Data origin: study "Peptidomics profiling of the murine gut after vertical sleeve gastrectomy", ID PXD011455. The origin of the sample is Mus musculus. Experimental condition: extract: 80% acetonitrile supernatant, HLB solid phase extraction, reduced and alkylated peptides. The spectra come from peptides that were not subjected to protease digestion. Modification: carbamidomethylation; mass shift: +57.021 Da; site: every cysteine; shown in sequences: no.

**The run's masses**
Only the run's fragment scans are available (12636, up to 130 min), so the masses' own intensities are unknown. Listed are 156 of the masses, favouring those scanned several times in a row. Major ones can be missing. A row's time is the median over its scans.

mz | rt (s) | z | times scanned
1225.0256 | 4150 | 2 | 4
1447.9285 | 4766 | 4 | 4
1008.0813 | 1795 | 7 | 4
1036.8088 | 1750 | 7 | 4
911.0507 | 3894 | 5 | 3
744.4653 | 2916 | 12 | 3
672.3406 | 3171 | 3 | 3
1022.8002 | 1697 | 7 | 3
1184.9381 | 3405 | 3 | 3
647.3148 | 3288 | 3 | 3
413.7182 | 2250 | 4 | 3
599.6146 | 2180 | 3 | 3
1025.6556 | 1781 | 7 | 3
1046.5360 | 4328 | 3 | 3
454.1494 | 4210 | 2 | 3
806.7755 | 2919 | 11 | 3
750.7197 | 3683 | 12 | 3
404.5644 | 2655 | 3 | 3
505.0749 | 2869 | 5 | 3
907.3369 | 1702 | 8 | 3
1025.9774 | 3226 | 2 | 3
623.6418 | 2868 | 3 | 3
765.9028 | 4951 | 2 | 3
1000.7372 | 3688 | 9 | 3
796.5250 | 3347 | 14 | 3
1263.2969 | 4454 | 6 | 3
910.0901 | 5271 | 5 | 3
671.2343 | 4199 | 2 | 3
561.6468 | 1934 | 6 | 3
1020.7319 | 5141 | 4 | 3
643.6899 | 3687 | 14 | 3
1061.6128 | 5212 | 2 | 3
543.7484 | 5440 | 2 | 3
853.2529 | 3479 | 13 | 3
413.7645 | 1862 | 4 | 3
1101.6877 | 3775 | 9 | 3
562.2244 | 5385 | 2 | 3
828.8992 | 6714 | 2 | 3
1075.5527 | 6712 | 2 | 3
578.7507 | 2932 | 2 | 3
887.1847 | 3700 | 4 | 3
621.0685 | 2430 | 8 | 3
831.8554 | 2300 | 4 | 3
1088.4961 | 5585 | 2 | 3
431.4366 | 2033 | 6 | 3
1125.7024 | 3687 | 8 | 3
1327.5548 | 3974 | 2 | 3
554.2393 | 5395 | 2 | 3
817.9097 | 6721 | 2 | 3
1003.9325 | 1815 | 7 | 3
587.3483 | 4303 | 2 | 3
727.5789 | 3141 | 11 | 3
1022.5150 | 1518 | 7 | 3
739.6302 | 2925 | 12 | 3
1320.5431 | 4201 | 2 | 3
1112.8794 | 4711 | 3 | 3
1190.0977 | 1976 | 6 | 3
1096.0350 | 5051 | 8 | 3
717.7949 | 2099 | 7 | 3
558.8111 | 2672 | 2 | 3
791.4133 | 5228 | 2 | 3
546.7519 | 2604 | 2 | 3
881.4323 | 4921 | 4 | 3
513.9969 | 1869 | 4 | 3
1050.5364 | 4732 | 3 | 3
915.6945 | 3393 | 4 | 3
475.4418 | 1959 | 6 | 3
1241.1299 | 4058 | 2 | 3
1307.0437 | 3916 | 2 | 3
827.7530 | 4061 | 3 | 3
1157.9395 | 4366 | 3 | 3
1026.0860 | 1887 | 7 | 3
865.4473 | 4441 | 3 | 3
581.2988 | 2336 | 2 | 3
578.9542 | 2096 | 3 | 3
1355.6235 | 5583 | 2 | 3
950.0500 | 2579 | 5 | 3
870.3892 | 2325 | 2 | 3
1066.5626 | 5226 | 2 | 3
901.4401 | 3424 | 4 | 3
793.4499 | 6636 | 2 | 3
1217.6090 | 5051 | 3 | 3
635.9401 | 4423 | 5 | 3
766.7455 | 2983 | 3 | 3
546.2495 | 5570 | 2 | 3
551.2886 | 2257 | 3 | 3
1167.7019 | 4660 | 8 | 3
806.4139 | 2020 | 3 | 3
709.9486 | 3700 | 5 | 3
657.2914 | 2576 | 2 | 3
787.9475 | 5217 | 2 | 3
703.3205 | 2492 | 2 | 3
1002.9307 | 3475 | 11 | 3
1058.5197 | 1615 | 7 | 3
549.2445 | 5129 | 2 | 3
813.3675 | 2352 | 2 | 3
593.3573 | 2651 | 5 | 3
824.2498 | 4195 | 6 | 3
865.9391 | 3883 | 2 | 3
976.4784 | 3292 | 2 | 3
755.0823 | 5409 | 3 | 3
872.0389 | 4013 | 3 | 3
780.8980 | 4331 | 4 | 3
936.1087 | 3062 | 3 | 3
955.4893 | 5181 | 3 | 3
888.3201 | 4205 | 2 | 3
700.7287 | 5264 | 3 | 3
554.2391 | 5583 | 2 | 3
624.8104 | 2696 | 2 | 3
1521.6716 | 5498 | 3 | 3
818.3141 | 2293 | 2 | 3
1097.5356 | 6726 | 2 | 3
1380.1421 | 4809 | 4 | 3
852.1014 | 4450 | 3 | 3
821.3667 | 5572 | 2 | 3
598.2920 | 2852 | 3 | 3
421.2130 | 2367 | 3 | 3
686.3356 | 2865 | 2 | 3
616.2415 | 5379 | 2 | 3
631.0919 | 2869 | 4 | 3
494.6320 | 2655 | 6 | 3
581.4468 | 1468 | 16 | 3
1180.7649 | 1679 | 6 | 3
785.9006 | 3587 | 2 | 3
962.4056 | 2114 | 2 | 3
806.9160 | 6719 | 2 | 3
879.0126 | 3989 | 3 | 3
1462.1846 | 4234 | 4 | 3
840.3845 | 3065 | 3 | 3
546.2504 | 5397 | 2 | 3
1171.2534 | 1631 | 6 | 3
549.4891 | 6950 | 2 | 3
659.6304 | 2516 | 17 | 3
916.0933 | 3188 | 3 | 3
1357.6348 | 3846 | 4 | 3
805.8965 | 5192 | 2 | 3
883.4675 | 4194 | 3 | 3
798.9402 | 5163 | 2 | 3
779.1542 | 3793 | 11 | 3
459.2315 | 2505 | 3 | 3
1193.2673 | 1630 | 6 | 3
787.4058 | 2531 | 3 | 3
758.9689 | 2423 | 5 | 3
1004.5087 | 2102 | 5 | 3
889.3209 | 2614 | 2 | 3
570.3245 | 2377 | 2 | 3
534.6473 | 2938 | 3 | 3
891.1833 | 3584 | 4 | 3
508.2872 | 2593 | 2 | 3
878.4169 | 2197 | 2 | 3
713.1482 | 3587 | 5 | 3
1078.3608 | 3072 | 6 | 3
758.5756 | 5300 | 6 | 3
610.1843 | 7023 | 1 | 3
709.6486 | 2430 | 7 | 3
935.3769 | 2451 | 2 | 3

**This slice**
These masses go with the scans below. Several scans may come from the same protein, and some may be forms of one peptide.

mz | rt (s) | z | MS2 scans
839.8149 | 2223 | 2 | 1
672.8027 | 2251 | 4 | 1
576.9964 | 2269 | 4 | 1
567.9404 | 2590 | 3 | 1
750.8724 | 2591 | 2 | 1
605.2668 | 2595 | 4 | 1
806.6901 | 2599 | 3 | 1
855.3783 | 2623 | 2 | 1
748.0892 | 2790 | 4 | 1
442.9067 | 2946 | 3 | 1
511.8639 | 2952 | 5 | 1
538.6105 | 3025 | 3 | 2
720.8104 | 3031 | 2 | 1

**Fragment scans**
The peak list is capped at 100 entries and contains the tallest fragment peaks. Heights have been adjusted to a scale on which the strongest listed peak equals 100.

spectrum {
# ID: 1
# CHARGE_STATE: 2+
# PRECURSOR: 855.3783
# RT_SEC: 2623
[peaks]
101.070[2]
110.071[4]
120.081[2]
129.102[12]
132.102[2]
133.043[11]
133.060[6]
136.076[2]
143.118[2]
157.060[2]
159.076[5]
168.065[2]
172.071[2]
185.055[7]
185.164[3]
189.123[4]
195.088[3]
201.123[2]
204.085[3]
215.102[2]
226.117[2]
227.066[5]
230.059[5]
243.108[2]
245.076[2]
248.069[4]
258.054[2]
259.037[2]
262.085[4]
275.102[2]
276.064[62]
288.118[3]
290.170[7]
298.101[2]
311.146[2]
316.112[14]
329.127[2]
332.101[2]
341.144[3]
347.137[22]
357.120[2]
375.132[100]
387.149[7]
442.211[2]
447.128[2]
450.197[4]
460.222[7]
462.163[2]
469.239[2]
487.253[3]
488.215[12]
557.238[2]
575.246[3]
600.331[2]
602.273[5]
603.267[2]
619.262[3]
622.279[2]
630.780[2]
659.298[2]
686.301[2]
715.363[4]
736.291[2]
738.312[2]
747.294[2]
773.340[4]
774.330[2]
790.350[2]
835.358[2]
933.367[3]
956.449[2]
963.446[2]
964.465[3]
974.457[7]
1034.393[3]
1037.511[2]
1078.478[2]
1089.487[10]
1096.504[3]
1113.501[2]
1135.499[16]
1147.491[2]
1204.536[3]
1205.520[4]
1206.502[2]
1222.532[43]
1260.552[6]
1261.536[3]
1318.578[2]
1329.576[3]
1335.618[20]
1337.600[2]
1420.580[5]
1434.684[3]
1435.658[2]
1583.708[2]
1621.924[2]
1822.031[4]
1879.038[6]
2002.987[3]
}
Annotated peaks:
375.132 b_3
276.064 b_2
1222.532 y_12
347.137 a_3
1335.618 y_13
1135.499 y_11
488.215 b_4
133.043 a_1
1089.487 b_10
974.457 b_9
460.222 a_4
290.170 y_3
1260.552 b_12
159.076 int(TG)
1420.580 b_13
189.123 y_2
450.197 y_4
248.069 a_2
262.085 int(CT)
1434.684 y_14
575.246 b_5
1078.478 y_10
963.446 y_9
357.120 b_3-H2O
736.291 y_7
132.102 y_1
1318.578 y_13-NH3
956.449 b_9-H2O
630.780 b_12++
747.294 b_7
258.054 b_2-H2O
215.102 int(DV)
332.101 int(GNC)
172.071 int(GN)
835.358 y_8
557.238 b_5-H2O
447.128 int(DGNC)
201.123 int(IS)
Matches:
#1 CDVISGDKVDGNCTGI (prob. 50%)
#2 CDVISGDKVDGNCTGL (prob. 50%)
The I/L forms fit the peaks equally well.

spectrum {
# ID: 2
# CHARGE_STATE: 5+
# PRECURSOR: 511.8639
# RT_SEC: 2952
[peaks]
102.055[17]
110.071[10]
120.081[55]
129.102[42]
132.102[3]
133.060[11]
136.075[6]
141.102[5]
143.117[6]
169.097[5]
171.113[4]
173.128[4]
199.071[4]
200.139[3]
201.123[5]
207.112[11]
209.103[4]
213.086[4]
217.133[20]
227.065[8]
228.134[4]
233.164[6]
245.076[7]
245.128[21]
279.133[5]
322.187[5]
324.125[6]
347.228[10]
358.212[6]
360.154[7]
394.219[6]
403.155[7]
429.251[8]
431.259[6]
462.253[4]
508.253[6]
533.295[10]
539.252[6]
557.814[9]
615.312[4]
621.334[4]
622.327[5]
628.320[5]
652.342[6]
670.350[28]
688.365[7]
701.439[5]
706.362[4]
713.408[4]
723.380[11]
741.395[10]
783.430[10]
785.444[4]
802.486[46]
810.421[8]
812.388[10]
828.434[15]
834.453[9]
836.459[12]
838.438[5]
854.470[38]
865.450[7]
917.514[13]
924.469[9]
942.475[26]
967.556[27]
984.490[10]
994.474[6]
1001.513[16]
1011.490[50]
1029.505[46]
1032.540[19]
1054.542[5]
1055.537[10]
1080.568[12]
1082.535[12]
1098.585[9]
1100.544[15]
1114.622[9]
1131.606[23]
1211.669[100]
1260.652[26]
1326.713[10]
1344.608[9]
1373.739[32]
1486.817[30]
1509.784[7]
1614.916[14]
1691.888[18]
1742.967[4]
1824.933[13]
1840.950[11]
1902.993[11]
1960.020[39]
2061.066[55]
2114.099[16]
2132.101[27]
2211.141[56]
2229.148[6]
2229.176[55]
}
Annotated peaks:
1211.669 y_11
120.081 b_3-H2O++
1011.490 b_10-H2O
1029.505 b_10
854.470 y_8
670.350 y_6
967.556 y_9
942.475 b_9
102.055 E immonium
1001.513 a_10
1100.544 b_11
828.434 b_8
836.459 y_8-H2O
1082.535 b_11-H2O
723.380 b_7-H2O
347.228 y_3
533.295 y_5
110.071 H immonium
741.395 b_7
783.430 y_7
1326.713 y_12
1344.608 b_13
924.469 b_9-H2O
1114.622 y_10
557.814 y_10++
810.421 b_8-H2O
429.251 int(PFIA)
360.154 int(DPF)
358.212 int(PFI)
652.342 y_6-H2O
508.253 precursor-H2O^5
394.219 b_4
628.320 b_6
169.097 b_2-NH3
322.187 int(AIH)
462.253 y_4
713.408 a_7
132.102 y_1
Matches:
#1 GKAHFSISNSAEDPFIAIHADSKL (prob. 98%)

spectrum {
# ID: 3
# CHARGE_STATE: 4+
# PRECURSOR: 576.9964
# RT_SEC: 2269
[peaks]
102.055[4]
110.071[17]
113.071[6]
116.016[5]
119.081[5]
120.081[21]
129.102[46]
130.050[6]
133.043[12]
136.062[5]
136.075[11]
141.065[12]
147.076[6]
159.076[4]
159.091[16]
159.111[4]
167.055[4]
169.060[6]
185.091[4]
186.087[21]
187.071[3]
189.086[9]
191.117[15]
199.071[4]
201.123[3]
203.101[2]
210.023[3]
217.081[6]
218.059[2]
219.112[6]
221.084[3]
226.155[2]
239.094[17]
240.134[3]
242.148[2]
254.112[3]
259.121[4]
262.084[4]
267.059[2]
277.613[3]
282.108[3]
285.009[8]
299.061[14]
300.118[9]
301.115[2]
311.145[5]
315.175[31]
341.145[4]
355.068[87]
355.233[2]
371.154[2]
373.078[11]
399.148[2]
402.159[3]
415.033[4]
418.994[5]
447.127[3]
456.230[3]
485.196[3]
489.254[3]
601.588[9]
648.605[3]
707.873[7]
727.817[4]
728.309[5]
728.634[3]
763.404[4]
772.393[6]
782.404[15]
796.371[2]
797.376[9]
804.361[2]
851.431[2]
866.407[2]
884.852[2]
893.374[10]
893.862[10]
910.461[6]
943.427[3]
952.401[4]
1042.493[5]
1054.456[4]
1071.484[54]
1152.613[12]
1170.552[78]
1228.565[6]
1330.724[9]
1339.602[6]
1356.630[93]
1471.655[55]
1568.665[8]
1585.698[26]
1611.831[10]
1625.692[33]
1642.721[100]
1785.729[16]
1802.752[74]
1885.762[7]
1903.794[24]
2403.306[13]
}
Annotated peaks:
1642.721 y_12
1356.630 y_9
1170.552 y_8
1802.752 y_13
1471.655 y_10
1071.484 y_7
1625.692 y_12-NH3
1585.698 y_11
1903.794 y_14
186.087 b_2
110.071 H immonium
1785.729 y_13-NH3
159.091 W immonium
133.043 C(cam) immonium
601.588 y_13+++
189.086 int(DT-CO)
1568.665 y_11-NH3
130.050 y_1-NH3
169.060 b_2-NH3
1339.602 y_9-NH3
147.076 y_1
217.081 int(DT)
159.076 int(AD-CO)
199.071 int(DT-H2O)
102.055 E immonium
727.817 y_10-NH3++
1054.456 y_7-NH3
952.401 y_14++
262.084 int(TC)
185.091 int(TT-H2O)
489.254 y_3
447.127 int(CGND)
402.159 b_4
456.230 y_6++
485.196 b_5-H2O
187.071 int(AD)
218.059 int(CG)
301.115 b_3
203.101 int(TT)
Matches:
#1 NADTTCGNDWVCEHRWRQ (prob. 99%)

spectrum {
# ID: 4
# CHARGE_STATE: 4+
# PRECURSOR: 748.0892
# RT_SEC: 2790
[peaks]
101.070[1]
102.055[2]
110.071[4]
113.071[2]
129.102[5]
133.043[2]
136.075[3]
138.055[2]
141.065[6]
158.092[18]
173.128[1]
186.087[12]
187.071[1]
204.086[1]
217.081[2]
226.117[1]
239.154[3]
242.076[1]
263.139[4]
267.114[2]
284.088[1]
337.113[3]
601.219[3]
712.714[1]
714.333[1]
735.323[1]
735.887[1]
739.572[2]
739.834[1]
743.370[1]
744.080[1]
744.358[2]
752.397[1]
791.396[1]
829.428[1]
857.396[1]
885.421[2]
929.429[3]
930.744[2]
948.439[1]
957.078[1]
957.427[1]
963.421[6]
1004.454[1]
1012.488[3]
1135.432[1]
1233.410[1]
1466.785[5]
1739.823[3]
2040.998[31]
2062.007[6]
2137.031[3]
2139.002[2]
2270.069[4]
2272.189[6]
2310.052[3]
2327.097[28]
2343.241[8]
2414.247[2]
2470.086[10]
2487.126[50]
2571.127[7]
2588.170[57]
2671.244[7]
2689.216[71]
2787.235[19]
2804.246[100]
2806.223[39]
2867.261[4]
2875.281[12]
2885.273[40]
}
Relative to scan 3, the neutral mass is about 684.37 Da heavier. Shared peaks include scan 3's b_2. Moved by the same mass: scan 3's y_9 to 2040.998 (y_15 here), y_11 to 2270.069 (y_17 here), y_12 to 2327.097 (y_18 here), y_13 to 2487.126 (y_19 here), y_14 to 2588.170 (y_20 here).
Annotated peaks:
2804.246 y_22
2689.216 y_21
2588.170 y_20
2487.126 y_19
2040.998 y_15
2327.097 y_18
2787.235 y_22-NH3
158.092 a_2
186.087 b_2
2875.281 y_23
2470.086 y_19-NH3
2571.127 y_20-NH3
1466.785 y_11
2270.069 y_17
110.071 H immonium
2310.052 y_18-NH3
1012.488 y_15-NH3++
217.081 int(DT)
133.043 C(cam) immonium
102.055 E immonium
2139.002 y_16-NH3
284.088 b_3-NH3
101.070 Q immonium
187.071 int(AD)
Matches:
#1 NADTTCGNDWVCEHRWRQIRNMVA (prob. 90%)

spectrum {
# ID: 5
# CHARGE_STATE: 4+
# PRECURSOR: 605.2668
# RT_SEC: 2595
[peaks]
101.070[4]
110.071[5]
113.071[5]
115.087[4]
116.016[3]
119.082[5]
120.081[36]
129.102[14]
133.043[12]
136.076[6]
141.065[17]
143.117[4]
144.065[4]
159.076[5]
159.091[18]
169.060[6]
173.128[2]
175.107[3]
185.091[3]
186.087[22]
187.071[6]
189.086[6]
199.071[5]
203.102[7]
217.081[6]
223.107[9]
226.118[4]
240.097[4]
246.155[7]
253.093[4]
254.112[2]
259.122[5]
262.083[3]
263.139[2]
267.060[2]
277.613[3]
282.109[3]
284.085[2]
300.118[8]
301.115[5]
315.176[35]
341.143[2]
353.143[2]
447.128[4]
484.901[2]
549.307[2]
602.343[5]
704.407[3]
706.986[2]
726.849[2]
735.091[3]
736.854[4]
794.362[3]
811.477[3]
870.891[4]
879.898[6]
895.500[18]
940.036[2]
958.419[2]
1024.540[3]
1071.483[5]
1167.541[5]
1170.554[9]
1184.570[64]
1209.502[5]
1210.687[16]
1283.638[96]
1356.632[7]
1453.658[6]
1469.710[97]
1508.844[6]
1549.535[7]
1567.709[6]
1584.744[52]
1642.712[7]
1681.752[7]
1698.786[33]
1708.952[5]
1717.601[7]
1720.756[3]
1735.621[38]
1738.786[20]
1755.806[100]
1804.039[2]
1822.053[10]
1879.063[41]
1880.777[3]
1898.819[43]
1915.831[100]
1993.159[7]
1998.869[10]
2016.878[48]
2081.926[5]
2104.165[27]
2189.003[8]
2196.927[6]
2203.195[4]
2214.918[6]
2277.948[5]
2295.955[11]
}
Relative to scan 3, the neutral mass is about 113.08 Da heavier. The peaks in common include scan 3's b_2 and b_3. Shifted by that mass: that scan's y_3 to 602.343 (y_4 here), y_7 to 1184.570 (y_8 here), y_8 to 1283.638 (y_9 here), y_9 to 1469.710 (y_10 here), y_10 to 1584.744 (y_11 here).
Annotated peaks:
1755.806 y_13
1915.831 y_14
1469.710 y_10
1283.638 y_9
1184.570 y_8
1584.744 y_11
2016.878 y_15
1898.819 y_14-NH3
1698.786 y_12
186.087 b_2
1738.786 y_13-NH3
159.091 W immonium
895.500 y_6
133.043 C(cam) immonium
1998.869 y_15-H2O
1681.752 y_12-NH3
203.102 int(TT)
1567.709 y_11-NH3
189.086 int(DT-CO)
187.071 int(AD)
217.081 int(DT)
169.060 b_2-NH3
1167.541 y_8-NH3
159.076 int(AD-CO)
199.071 int(DT-H2O)
301.115 b_3
110.071 H immonium
602.343 y_4
447.128 int(CGND)
101.070 Q immonium
1024.540 y_7
262.083 int(TC)
175.107 int(TT-CO)
185.091 int(TT-H2O)
958.419 y_14++
726.849 y_10-NH3++
284.085 b_3-NH3
Matches:
#1 NADTTCGNDWVCEHRWRQI (prob. 99%)

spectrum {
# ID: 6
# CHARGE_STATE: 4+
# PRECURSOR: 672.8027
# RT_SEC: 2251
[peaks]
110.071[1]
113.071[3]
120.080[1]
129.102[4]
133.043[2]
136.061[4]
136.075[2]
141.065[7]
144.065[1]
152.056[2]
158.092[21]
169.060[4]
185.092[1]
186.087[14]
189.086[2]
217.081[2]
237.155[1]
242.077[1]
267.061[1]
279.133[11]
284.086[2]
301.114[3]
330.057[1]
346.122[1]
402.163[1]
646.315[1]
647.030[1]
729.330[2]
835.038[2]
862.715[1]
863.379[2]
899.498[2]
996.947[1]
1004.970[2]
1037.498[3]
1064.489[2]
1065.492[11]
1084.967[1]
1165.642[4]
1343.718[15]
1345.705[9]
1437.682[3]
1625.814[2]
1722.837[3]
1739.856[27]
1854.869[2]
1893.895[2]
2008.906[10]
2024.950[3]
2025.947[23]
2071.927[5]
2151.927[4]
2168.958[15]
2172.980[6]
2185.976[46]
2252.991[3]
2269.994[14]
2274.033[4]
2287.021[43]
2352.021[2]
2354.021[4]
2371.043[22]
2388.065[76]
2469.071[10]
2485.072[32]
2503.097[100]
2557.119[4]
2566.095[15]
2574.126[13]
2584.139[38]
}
Compared with scan 5, this peptide measures about 270.14 Da heavier. Shared peaks include that scan's b_2 and b_3. Shifted by that mass: that scan's y_6 to 1165.642 (y_8 here), y_10 to 1739.856 (y_12 here), y_11 to 1854.869 (y_13 here), y_13 to 2025.947 (y_15 here), y_14 to 2185.976 (y_16 here).
Annotated peaks:
2503.097 y_19
2388.065 y_18
2185.976 y_16
2287.021 y_17
2485.072 y_19-H2O
1739.856 y_12
2025.947 y_15
2371.043 y_18-NH3
158.092 a_2
2168.958 y_16-NH3
2269.994 y_17-NH3
186.087 b_2
2574.126 y_20
2008.906 y_15-NH3
1165.642 y_8
169.060 b_2-NH3
2557.119 y_20-NH3
301.114 b_3
1722.837 y_12-NH3
1437.682 y_10-NH3
835.038 y_19+++
217.081 int(DT)
284.086 b_3-NH3
1004.970 y_15-NH3++
729.330 y_16+++
1854.869 y_13
133.043 C(cam) immonium
189.086 int(DT-CO)
402.163 b_4
1084.967 y_16-NH3++
110.071 H immonium
Matches:
#1 NADTTCGNDWVCEHRWRQIRN (prob. 90%)

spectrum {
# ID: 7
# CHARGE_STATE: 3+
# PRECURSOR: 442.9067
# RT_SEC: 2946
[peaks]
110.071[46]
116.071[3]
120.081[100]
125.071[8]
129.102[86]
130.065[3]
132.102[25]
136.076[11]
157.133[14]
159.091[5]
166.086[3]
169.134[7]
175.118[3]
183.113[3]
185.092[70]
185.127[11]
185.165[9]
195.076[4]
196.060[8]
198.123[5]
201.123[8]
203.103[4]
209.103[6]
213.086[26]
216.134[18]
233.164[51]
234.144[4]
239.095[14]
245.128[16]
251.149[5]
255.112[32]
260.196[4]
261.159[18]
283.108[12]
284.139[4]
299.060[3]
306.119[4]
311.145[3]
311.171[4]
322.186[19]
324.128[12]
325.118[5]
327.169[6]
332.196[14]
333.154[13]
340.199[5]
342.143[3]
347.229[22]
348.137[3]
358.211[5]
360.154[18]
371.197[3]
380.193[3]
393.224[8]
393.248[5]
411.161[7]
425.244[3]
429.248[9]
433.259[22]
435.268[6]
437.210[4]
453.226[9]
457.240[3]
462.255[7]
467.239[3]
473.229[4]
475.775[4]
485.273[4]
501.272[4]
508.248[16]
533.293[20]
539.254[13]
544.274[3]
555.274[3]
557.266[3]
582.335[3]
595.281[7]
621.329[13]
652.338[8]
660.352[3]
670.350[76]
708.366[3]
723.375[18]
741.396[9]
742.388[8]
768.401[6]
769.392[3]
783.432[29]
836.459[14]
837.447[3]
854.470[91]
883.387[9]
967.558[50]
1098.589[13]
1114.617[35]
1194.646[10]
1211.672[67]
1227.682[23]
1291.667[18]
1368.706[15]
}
Relative to scan 2, the neutral mass is about 1228.58 Da lighter. Shared peaks include scan 2's y_4, y_5, y_6, y_7, y_8, y_9, y_10 and y_11.
Annotated peaks:
120.081 F immonium
854.470 y_8
670.350 y_6
185.092 a_2
1211.672 y_11
233.164 int(FI-CO)
967.558 y_9
110.071 H immonium
1114.617 y_10
783.432 y_7
213.086 b_2
132.102 y_1
347.229 y_3
533.293 y_5
322.186 int(AIH)
261.159 int(FI)
216.134 int(SK)
360.154 b_3
245.128 int(PF)
332.196 int(FIA)
836.459 y_8-H2O
157.133 int(IA-CO)
324.128 int(HAD)
185.127 int(IA)
1194.646 y_11-NH3
429.248 int(PFIA)
652.338 y_6-H2O
393.224 int(AIHA)
462.255 y_4
411.161 int(HADS)
209.103 int(HA)
435.268 int(IAIH)
327.169 y_6-NH3++
251.149 int(IH)
358.211 int(PFI)
198.123 int(SK-H2O)
195.076 b_2-H2O
260.196 y_2
437.210 int(IHAD)
837.447 y_8-NH3
544.274 b_5
342.143 b_3-H2O
Matches:
#1 DPFIAIHADSKL (prob. 99%)

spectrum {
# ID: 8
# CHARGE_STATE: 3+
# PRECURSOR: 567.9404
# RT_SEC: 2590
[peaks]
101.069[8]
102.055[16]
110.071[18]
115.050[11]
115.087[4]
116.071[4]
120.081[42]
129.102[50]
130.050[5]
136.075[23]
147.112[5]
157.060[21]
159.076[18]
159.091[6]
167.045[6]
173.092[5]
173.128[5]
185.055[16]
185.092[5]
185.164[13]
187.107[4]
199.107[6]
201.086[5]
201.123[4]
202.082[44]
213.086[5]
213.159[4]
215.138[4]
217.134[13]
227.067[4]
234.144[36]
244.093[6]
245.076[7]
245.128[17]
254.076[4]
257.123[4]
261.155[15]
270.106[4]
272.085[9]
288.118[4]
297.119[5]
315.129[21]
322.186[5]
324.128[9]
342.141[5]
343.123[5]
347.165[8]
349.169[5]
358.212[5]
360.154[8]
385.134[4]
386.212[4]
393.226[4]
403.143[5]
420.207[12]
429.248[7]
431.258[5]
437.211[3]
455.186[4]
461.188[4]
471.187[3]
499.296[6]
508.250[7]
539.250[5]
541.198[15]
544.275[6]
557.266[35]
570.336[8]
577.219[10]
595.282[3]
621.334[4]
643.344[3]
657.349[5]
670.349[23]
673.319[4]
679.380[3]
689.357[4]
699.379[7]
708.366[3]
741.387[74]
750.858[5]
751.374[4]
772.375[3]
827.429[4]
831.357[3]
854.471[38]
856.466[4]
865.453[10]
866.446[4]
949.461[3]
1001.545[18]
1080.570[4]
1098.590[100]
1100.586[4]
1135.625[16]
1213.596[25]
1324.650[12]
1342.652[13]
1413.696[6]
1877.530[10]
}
Annotated peaks:
1098.590 y_10
741.387 y_7
129.102 y_1-H2O
202.082 b_2
120.081 F immonium
854.471 y_8
234.144 y_2
557.266 y_5
670.349 y_6
1001.545 y_9
159.076 int(SA)
110.071 H immonium
245.128 int(PF)
185.055 b_2-NH3
102.055 E immonium
217.134 int(PF-CO)
1342.652 y_12
1324.650 y_12-H2O
420.207 y_4
324.128 int(HAD)
272.085 b_3-NH3
360.154 b_4
429.248 int(PFIA)
245.076 int(ED)
1413.696 y_13
343.123 b_4-NH3
349.169 y_3
358.212 int(PFI)
342.141 b_4-H2O
173.092 int(AE-CO)
185.092 int(DP-CO)
539.250 y_5-H2O
147.112 y_1
201.086 int(AE)
213.086 int(DP)
322.186 int(AIH)
403.143 int(SAED)
1080.570 y_10-H2O
393.226 int(AIHA)
270.106 int(SAE-H2O)
288.118 int(SAE)
227.067 int(ED-H2O)
471.187 b_5-H2O
437.211 int(IHAD)
Matches:
#1 SNSAEDPFIAIHADSK (prob. 99%)

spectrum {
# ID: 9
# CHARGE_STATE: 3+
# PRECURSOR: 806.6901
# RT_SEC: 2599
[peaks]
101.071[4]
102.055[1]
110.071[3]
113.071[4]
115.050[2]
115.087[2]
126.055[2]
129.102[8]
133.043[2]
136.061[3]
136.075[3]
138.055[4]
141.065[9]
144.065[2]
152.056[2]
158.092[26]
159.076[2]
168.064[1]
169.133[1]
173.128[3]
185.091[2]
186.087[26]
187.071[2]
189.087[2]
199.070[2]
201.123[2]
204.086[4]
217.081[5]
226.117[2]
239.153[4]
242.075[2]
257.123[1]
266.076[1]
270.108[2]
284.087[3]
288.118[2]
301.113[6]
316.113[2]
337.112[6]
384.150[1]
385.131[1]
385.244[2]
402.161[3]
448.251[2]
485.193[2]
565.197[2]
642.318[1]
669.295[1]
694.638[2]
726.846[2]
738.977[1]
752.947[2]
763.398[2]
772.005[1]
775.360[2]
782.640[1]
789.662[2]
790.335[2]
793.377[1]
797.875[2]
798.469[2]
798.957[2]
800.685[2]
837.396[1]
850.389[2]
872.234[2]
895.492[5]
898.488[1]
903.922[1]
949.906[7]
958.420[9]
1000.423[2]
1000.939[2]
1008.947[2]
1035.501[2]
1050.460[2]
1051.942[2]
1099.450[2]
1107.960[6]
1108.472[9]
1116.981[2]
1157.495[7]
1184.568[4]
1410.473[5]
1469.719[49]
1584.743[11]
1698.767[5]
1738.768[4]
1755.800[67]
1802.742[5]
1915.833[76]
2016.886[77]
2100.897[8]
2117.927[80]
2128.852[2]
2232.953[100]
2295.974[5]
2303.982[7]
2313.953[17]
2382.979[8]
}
Same neutral mass as scan 5, in a different charge state and at about the same time. Recurring here: that scan's y_8, y_10, y_11, y_12, y_13, y_14, y_14++ and y_15.
Annotated peaks:
2232.953 y_17
2117.927 y_16
2016.886 y_15
1915.833 y_14
1755.800 y_13
1469.719 y_10
186.087 b_2
158.092 a_2
1584.743 y_11
958.420 y_14++
1108.472 y_17-NH3++
2100.897 y_16-NH3
2303.982 y_18
949.906 y_14-NH3++
301.113 b_3
1107.960 y_17-H2O++
217.081 int(DT)
1698.767 y_12
895.492 y_6
1738.768 y_13-NH3
1184.568 y_8
101.071 Q immonium
402.161 b_4
284.087 b_3-NH3
110.071 H immonium
1050.460 y_16-H2O++
1008.947 y_15++
1000.423 y_15-NH3++
288.118 int(ADT)
1116.981 y_17++
448.251 y_6++
199.070 int(DT-H2O)
187.071 int(AD)
726.846 y_10-NH3++
800.685 precursor-H2O+++
133.043 C(cam) immonium
159.076 int(AD-CO)
485.193 b_5-H2O
189.087 int(DT-CO)
270.108 int(ADT-H2O)
642.318 y_9++
384.150 b_4-H2O
385.131 b_4-NH3
102.055 E immonium
Matches:
#1 NADTTCGNDWVCEHRWRQI (prob. 99%)

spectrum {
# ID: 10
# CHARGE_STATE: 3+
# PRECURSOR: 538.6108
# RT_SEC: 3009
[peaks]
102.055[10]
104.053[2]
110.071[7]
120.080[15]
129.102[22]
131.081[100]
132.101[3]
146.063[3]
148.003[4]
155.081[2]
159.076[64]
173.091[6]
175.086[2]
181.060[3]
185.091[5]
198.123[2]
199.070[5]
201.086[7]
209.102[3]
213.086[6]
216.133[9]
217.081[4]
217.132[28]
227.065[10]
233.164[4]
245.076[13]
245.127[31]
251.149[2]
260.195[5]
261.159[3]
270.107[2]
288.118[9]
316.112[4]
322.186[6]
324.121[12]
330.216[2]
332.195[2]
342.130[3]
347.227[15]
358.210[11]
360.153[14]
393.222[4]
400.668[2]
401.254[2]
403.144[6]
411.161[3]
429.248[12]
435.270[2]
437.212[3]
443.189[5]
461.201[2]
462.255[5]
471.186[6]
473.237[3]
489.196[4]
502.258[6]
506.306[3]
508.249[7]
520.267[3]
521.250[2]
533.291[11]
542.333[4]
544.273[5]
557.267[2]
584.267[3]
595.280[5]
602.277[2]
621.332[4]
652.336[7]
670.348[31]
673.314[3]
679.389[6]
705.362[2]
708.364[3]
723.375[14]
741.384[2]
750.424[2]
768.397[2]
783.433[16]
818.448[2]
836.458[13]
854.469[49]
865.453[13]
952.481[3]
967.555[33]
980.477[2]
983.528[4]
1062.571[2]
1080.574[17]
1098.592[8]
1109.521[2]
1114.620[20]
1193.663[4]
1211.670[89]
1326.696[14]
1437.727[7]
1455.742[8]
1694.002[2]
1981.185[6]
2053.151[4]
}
Against scan 7, this peptide measures about 287.11 Da heavier. Shared peaks include that scan's y_4, y_5, y_6, y_7, y_8, y_9, y_10 and y_11.
Annotated peaks:
131.081 a_2
1211.670 y_11
159.076 b_2
854.469 y_8
967.555 y_9
245.127 int(PF)
670.348 y_6
217.132 int(PF-CO)
1114.620 y_10
783.433 y_7
120.080 F immonium
347.227 y_3
360.153 int(DPF)
1326.696 y_12
245.076 int(ED)
836.458 y_8-H2O
429.248 int(PFIA)
533.291 y_5
358.210 int(PFI)
102.055 E immonium
227.065 int(ED-H2O)
216.133 int(SK)
288.118 b_3
1455.742 y_13
110.071 H immonium
1437.727 y_13-H2O
652.336 y_6-H2O
201.086 int(AE)
322.186 int(AIH)
403.144 b_4
679.389 int(PFIAIH)
213.086 int(DP)
173.091 int(AE-CO)
462.255 y_4
185.091 int(DP-CO)
260.195 y_2
1193.663 y_11-H2O
316.112 int(AED)
233.164 int(FI-CO)
393.222 int(AIHA)
542.333 int(PFIAI)
489.196 int(EDPF)
217.081 int(ED-CO)
473.237 int(DPFI)
132.101 y_1
209.102 int(HA)
342.130 int(EDP)
411.161 int(HADS)
437.212 int(IHAD)
261.159 int(FI)
198.123 int(SK-H2O)
435.270 int(IAIH)
270.107 b_3-H2O
332.195 int(FIA)
251.149 int(IH)
Matches:
#1 SAEDPFIAIHADSKL (prob. 99%)

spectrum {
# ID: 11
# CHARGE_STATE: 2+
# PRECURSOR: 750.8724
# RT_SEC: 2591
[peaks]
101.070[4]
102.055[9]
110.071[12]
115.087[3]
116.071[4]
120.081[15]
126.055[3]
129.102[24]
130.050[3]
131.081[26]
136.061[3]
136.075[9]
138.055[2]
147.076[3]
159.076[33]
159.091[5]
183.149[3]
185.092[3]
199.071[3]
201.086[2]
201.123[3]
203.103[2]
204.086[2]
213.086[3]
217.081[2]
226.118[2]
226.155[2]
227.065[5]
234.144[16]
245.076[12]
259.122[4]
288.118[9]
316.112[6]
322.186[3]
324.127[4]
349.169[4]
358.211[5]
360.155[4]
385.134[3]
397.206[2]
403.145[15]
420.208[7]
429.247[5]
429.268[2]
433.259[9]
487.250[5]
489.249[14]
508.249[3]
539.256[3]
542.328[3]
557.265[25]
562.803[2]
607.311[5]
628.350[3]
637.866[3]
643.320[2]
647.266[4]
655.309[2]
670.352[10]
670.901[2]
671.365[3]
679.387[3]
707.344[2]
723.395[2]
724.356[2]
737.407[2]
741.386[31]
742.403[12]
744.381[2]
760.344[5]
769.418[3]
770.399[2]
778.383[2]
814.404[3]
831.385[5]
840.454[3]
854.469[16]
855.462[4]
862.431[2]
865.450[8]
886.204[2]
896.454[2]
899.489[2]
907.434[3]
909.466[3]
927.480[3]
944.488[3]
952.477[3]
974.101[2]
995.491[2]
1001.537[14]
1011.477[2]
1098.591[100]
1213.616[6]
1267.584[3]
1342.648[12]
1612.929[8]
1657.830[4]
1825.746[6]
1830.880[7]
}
Compared with scan 10, this peptide measures about 113.08 Da lighter. The peaks in common include that scan's b_2, b_3 and b_4. Moved by the same mass: that scan's y_3 to 234.144 (y_2 here), y_4 to 349.169 (y_3 here), y_5 to 420.208 (y_4 here), y_6 to 557.265 (y_5 here), y_7 to 670.352 (y_6 here).
Annotated peaks:
1098.591 y_10
159.076 b_2
741.386 y_7
131.081 a_2
557.265 y_5
129.102 y_1-H2O
854.469 y_8
234.144 y_2
403.145 b_4
120.081 F immonium
1001.537 y_9
110.071 H immonium
245.076 int(ED)
1342.648 y_12
670.352 y_6
102.055 E immonium
288.118 b_3
420.208 y_4
316.112 int(AED)
1213.616 y_11
831.385 b_8
227.065 int(ED-H2O)
607.311 y_11++
760.344 b_7
358.211 int(PFI)
429.247 int(PFIA)
360.155 int(DPF)
647.266 b_6
349.169 y_3
324.127 int(HAD)
213.086 int(DP)
539.256 y_5-H2O
679.387 int(PFIAIH)
185.092 int(DP-CO)
322.186 int(AIH)
385.134 b_4-H2O
1267.584 b_12
542.328 int(PFIAI)
201.086 int(AE)
217.081 int(ED-CO)
707.344 y_13++
724.356 y_7-NH3
Matches:
#1 SAEDPFIAIHADSK (prob. 99%)

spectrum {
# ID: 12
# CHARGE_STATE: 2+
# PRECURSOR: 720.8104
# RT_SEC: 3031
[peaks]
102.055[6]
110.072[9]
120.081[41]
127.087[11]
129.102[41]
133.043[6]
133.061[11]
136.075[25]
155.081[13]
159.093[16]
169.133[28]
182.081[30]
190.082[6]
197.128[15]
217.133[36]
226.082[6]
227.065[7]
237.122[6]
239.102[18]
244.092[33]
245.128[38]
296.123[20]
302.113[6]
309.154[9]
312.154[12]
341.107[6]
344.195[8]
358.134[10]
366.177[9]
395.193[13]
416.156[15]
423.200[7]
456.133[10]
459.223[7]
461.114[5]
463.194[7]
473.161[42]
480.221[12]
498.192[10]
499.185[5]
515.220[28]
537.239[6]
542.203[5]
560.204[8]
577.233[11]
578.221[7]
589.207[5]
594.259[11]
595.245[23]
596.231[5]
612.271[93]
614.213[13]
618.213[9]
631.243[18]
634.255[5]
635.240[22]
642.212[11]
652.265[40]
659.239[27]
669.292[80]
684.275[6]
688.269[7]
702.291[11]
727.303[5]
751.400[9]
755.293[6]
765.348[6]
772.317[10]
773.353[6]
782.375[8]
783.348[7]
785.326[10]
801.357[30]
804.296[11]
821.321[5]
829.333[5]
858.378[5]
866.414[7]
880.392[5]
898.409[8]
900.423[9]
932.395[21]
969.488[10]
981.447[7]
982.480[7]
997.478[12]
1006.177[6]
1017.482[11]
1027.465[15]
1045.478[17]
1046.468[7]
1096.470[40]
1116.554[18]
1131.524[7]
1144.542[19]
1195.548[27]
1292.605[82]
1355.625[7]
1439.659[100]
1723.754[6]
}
Annotated peaks:
612.271 y_6
669.292 y_7
473.161 b_4
652.265 y_7-NH3
244.092 b_2
515.220 y_5
659.239 b_5
595.245 y_6-NH3
631.243 a_5
159.093 W immonium
416.156 int(NDW)
642.212 b_5-NH3
358.134 b_3
498.192 y_5-NH3
456.133 b_4-NH3
772.317 b_6
366.177 int(GPPN)
309.154 int(PPN)
782.375 y_8
423.200 int(PPNN)
227.065 b_2-NH3
341.107 b_3-NH3
190.082 y_2
755.293 b_6-NH3
226.082 b_2-H2O
765.348 y_8-NH3
537.239 int(PPNNN)
Matches:
#1 DQNDWIGPPNNNG (prob. 99%)
Looks chimeric with: FPVDDDDKIVGGY/2 at m/z 720.33, with y_1 182.081, y_2 239.102, b_2 245.128, y_3 296.123, b_3 344.195, y_4 395.193, b_4 459.223, y_7 751.400, b_7 804.296, b_8 932.395, y_9 981.447, b_9 1045.478, y_10 1096.470, b_10 1144.542, y_11 1195.548

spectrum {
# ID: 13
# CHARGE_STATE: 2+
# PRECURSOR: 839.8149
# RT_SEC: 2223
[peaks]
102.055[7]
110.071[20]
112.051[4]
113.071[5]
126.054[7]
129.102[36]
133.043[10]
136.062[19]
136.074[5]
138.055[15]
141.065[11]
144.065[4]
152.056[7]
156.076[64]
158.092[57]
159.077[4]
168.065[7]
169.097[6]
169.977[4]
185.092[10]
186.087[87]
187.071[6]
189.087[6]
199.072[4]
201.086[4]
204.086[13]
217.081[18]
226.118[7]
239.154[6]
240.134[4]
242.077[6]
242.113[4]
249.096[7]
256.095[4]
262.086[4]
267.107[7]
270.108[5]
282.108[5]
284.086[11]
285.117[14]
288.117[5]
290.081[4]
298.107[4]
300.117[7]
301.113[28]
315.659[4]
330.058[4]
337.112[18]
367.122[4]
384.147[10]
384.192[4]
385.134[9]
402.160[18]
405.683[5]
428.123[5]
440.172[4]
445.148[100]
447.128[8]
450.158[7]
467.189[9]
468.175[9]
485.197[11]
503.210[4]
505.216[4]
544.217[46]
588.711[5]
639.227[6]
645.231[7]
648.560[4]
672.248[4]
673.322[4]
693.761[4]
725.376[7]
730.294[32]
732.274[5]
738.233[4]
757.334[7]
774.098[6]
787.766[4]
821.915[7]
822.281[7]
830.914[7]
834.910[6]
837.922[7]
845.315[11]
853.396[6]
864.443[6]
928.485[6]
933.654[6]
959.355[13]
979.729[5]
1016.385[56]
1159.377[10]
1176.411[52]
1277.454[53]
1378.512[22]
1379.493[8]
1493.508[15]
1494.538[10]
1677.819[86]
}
Relative to scan 3, this peptide measures about 626.34 Da lighter. Shared peaks include scan 3's b_2, b_3 and b_4. Moved by the same mass: scan 3's y_7 to 445.148 (y_3 here), y_8 to 544.217 (y_4 here), y_9 to 730.294 (y_5 here), y_10 to 845.315 (y_6 here), y_11 to 959.355 (y_7 here).
Annotated peaks:
445.148 y_3
186.087 b_2
156.076 y_1
158.092 a_2
1016.385 y_8
1277.454 y_10
1176.411 y_9
544.217 y_4
730.294 y_5
301.113 b_3
1378.512 y_11
110.071 H immonium
402.160 b_4
217.081 int(DT)
1493.508 y_12
285.117 y_2
959.355 y_7
845.315 y_6
284.086 b_3-NH3
485.197 b_5-H2O
384.147 b_4-H2O
1159.377 y_9-NH3
133.043 C(cam) immonium
385.134 b_4-NH3
447.128 int(CGND)
102.055 E immonium
267.107 y_2-H2O
645.231 b_6-H2O
189.087 int(DT-CO)
187.071 int(AD)
639.227 y_10++
270.108 int(ADT-H2O)
588.711 y_9++
288.117 int(ADT)
503.210 b_5
159.077 int(AD-CO)
262.086 int(TC)
290.081 int(CE)
199.072 int(DT-H2O)
Matches:
#1 NADTTCGNDWVCEH (prob. 99%)

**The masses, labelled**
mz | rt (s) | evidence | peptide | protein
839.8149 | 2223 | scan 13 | NADTTCGNDWVCEH | Amy2a5
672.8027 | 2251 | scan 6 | NADTTCGNDWVCEHRWRQIRN | Amy2a5
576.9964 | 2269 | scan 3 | NADTTCGNDWVCEHRWRQ | Amy2a5
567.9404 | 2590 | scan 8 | SNSAEDPFIAIHADSK | Amy2a5
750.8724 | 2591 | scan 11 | SAEDPFIAIHADSK | Amy2a5
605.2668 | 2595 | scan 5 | NADTTCGNDWVCEHRWRQI | Amy2a5
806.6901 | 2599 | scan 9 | NADTTCGNDWVCEHRWRQI | Amy2a5
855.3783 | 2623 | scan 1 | CDVISGDKVDGNCTGI (I or L uncertain) | Amy2a5 (or a close relative)
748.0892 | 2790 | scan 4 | NADTTCGNDWVCEHRWRQIRNMVA | Amy2a5
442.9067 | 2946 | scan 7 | DPFIAIHADSKL | Amy2a5
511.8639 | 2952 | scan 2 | GKAHFSISNSAEDPFIAIHADSKL | Amy2a5
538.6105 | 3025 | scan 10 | SAEDPFIAIHADSKL | Amy2a5
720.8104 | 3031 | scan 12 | DQNDWIGPPNNNG | Amy2a5

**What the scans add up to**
- Scans 1, 2, 3, 4, 5, 6, 7, 8, 9, 10, 11, 12 and 13: 12 peptides of Pancreatic alpha-amylase 2a5 (Amy2a5, P00688). These scans cover residues 365-377, 385-408, 462-477 and 485-508 of its 508 residues. 1 of the peptides could also come from a close relative.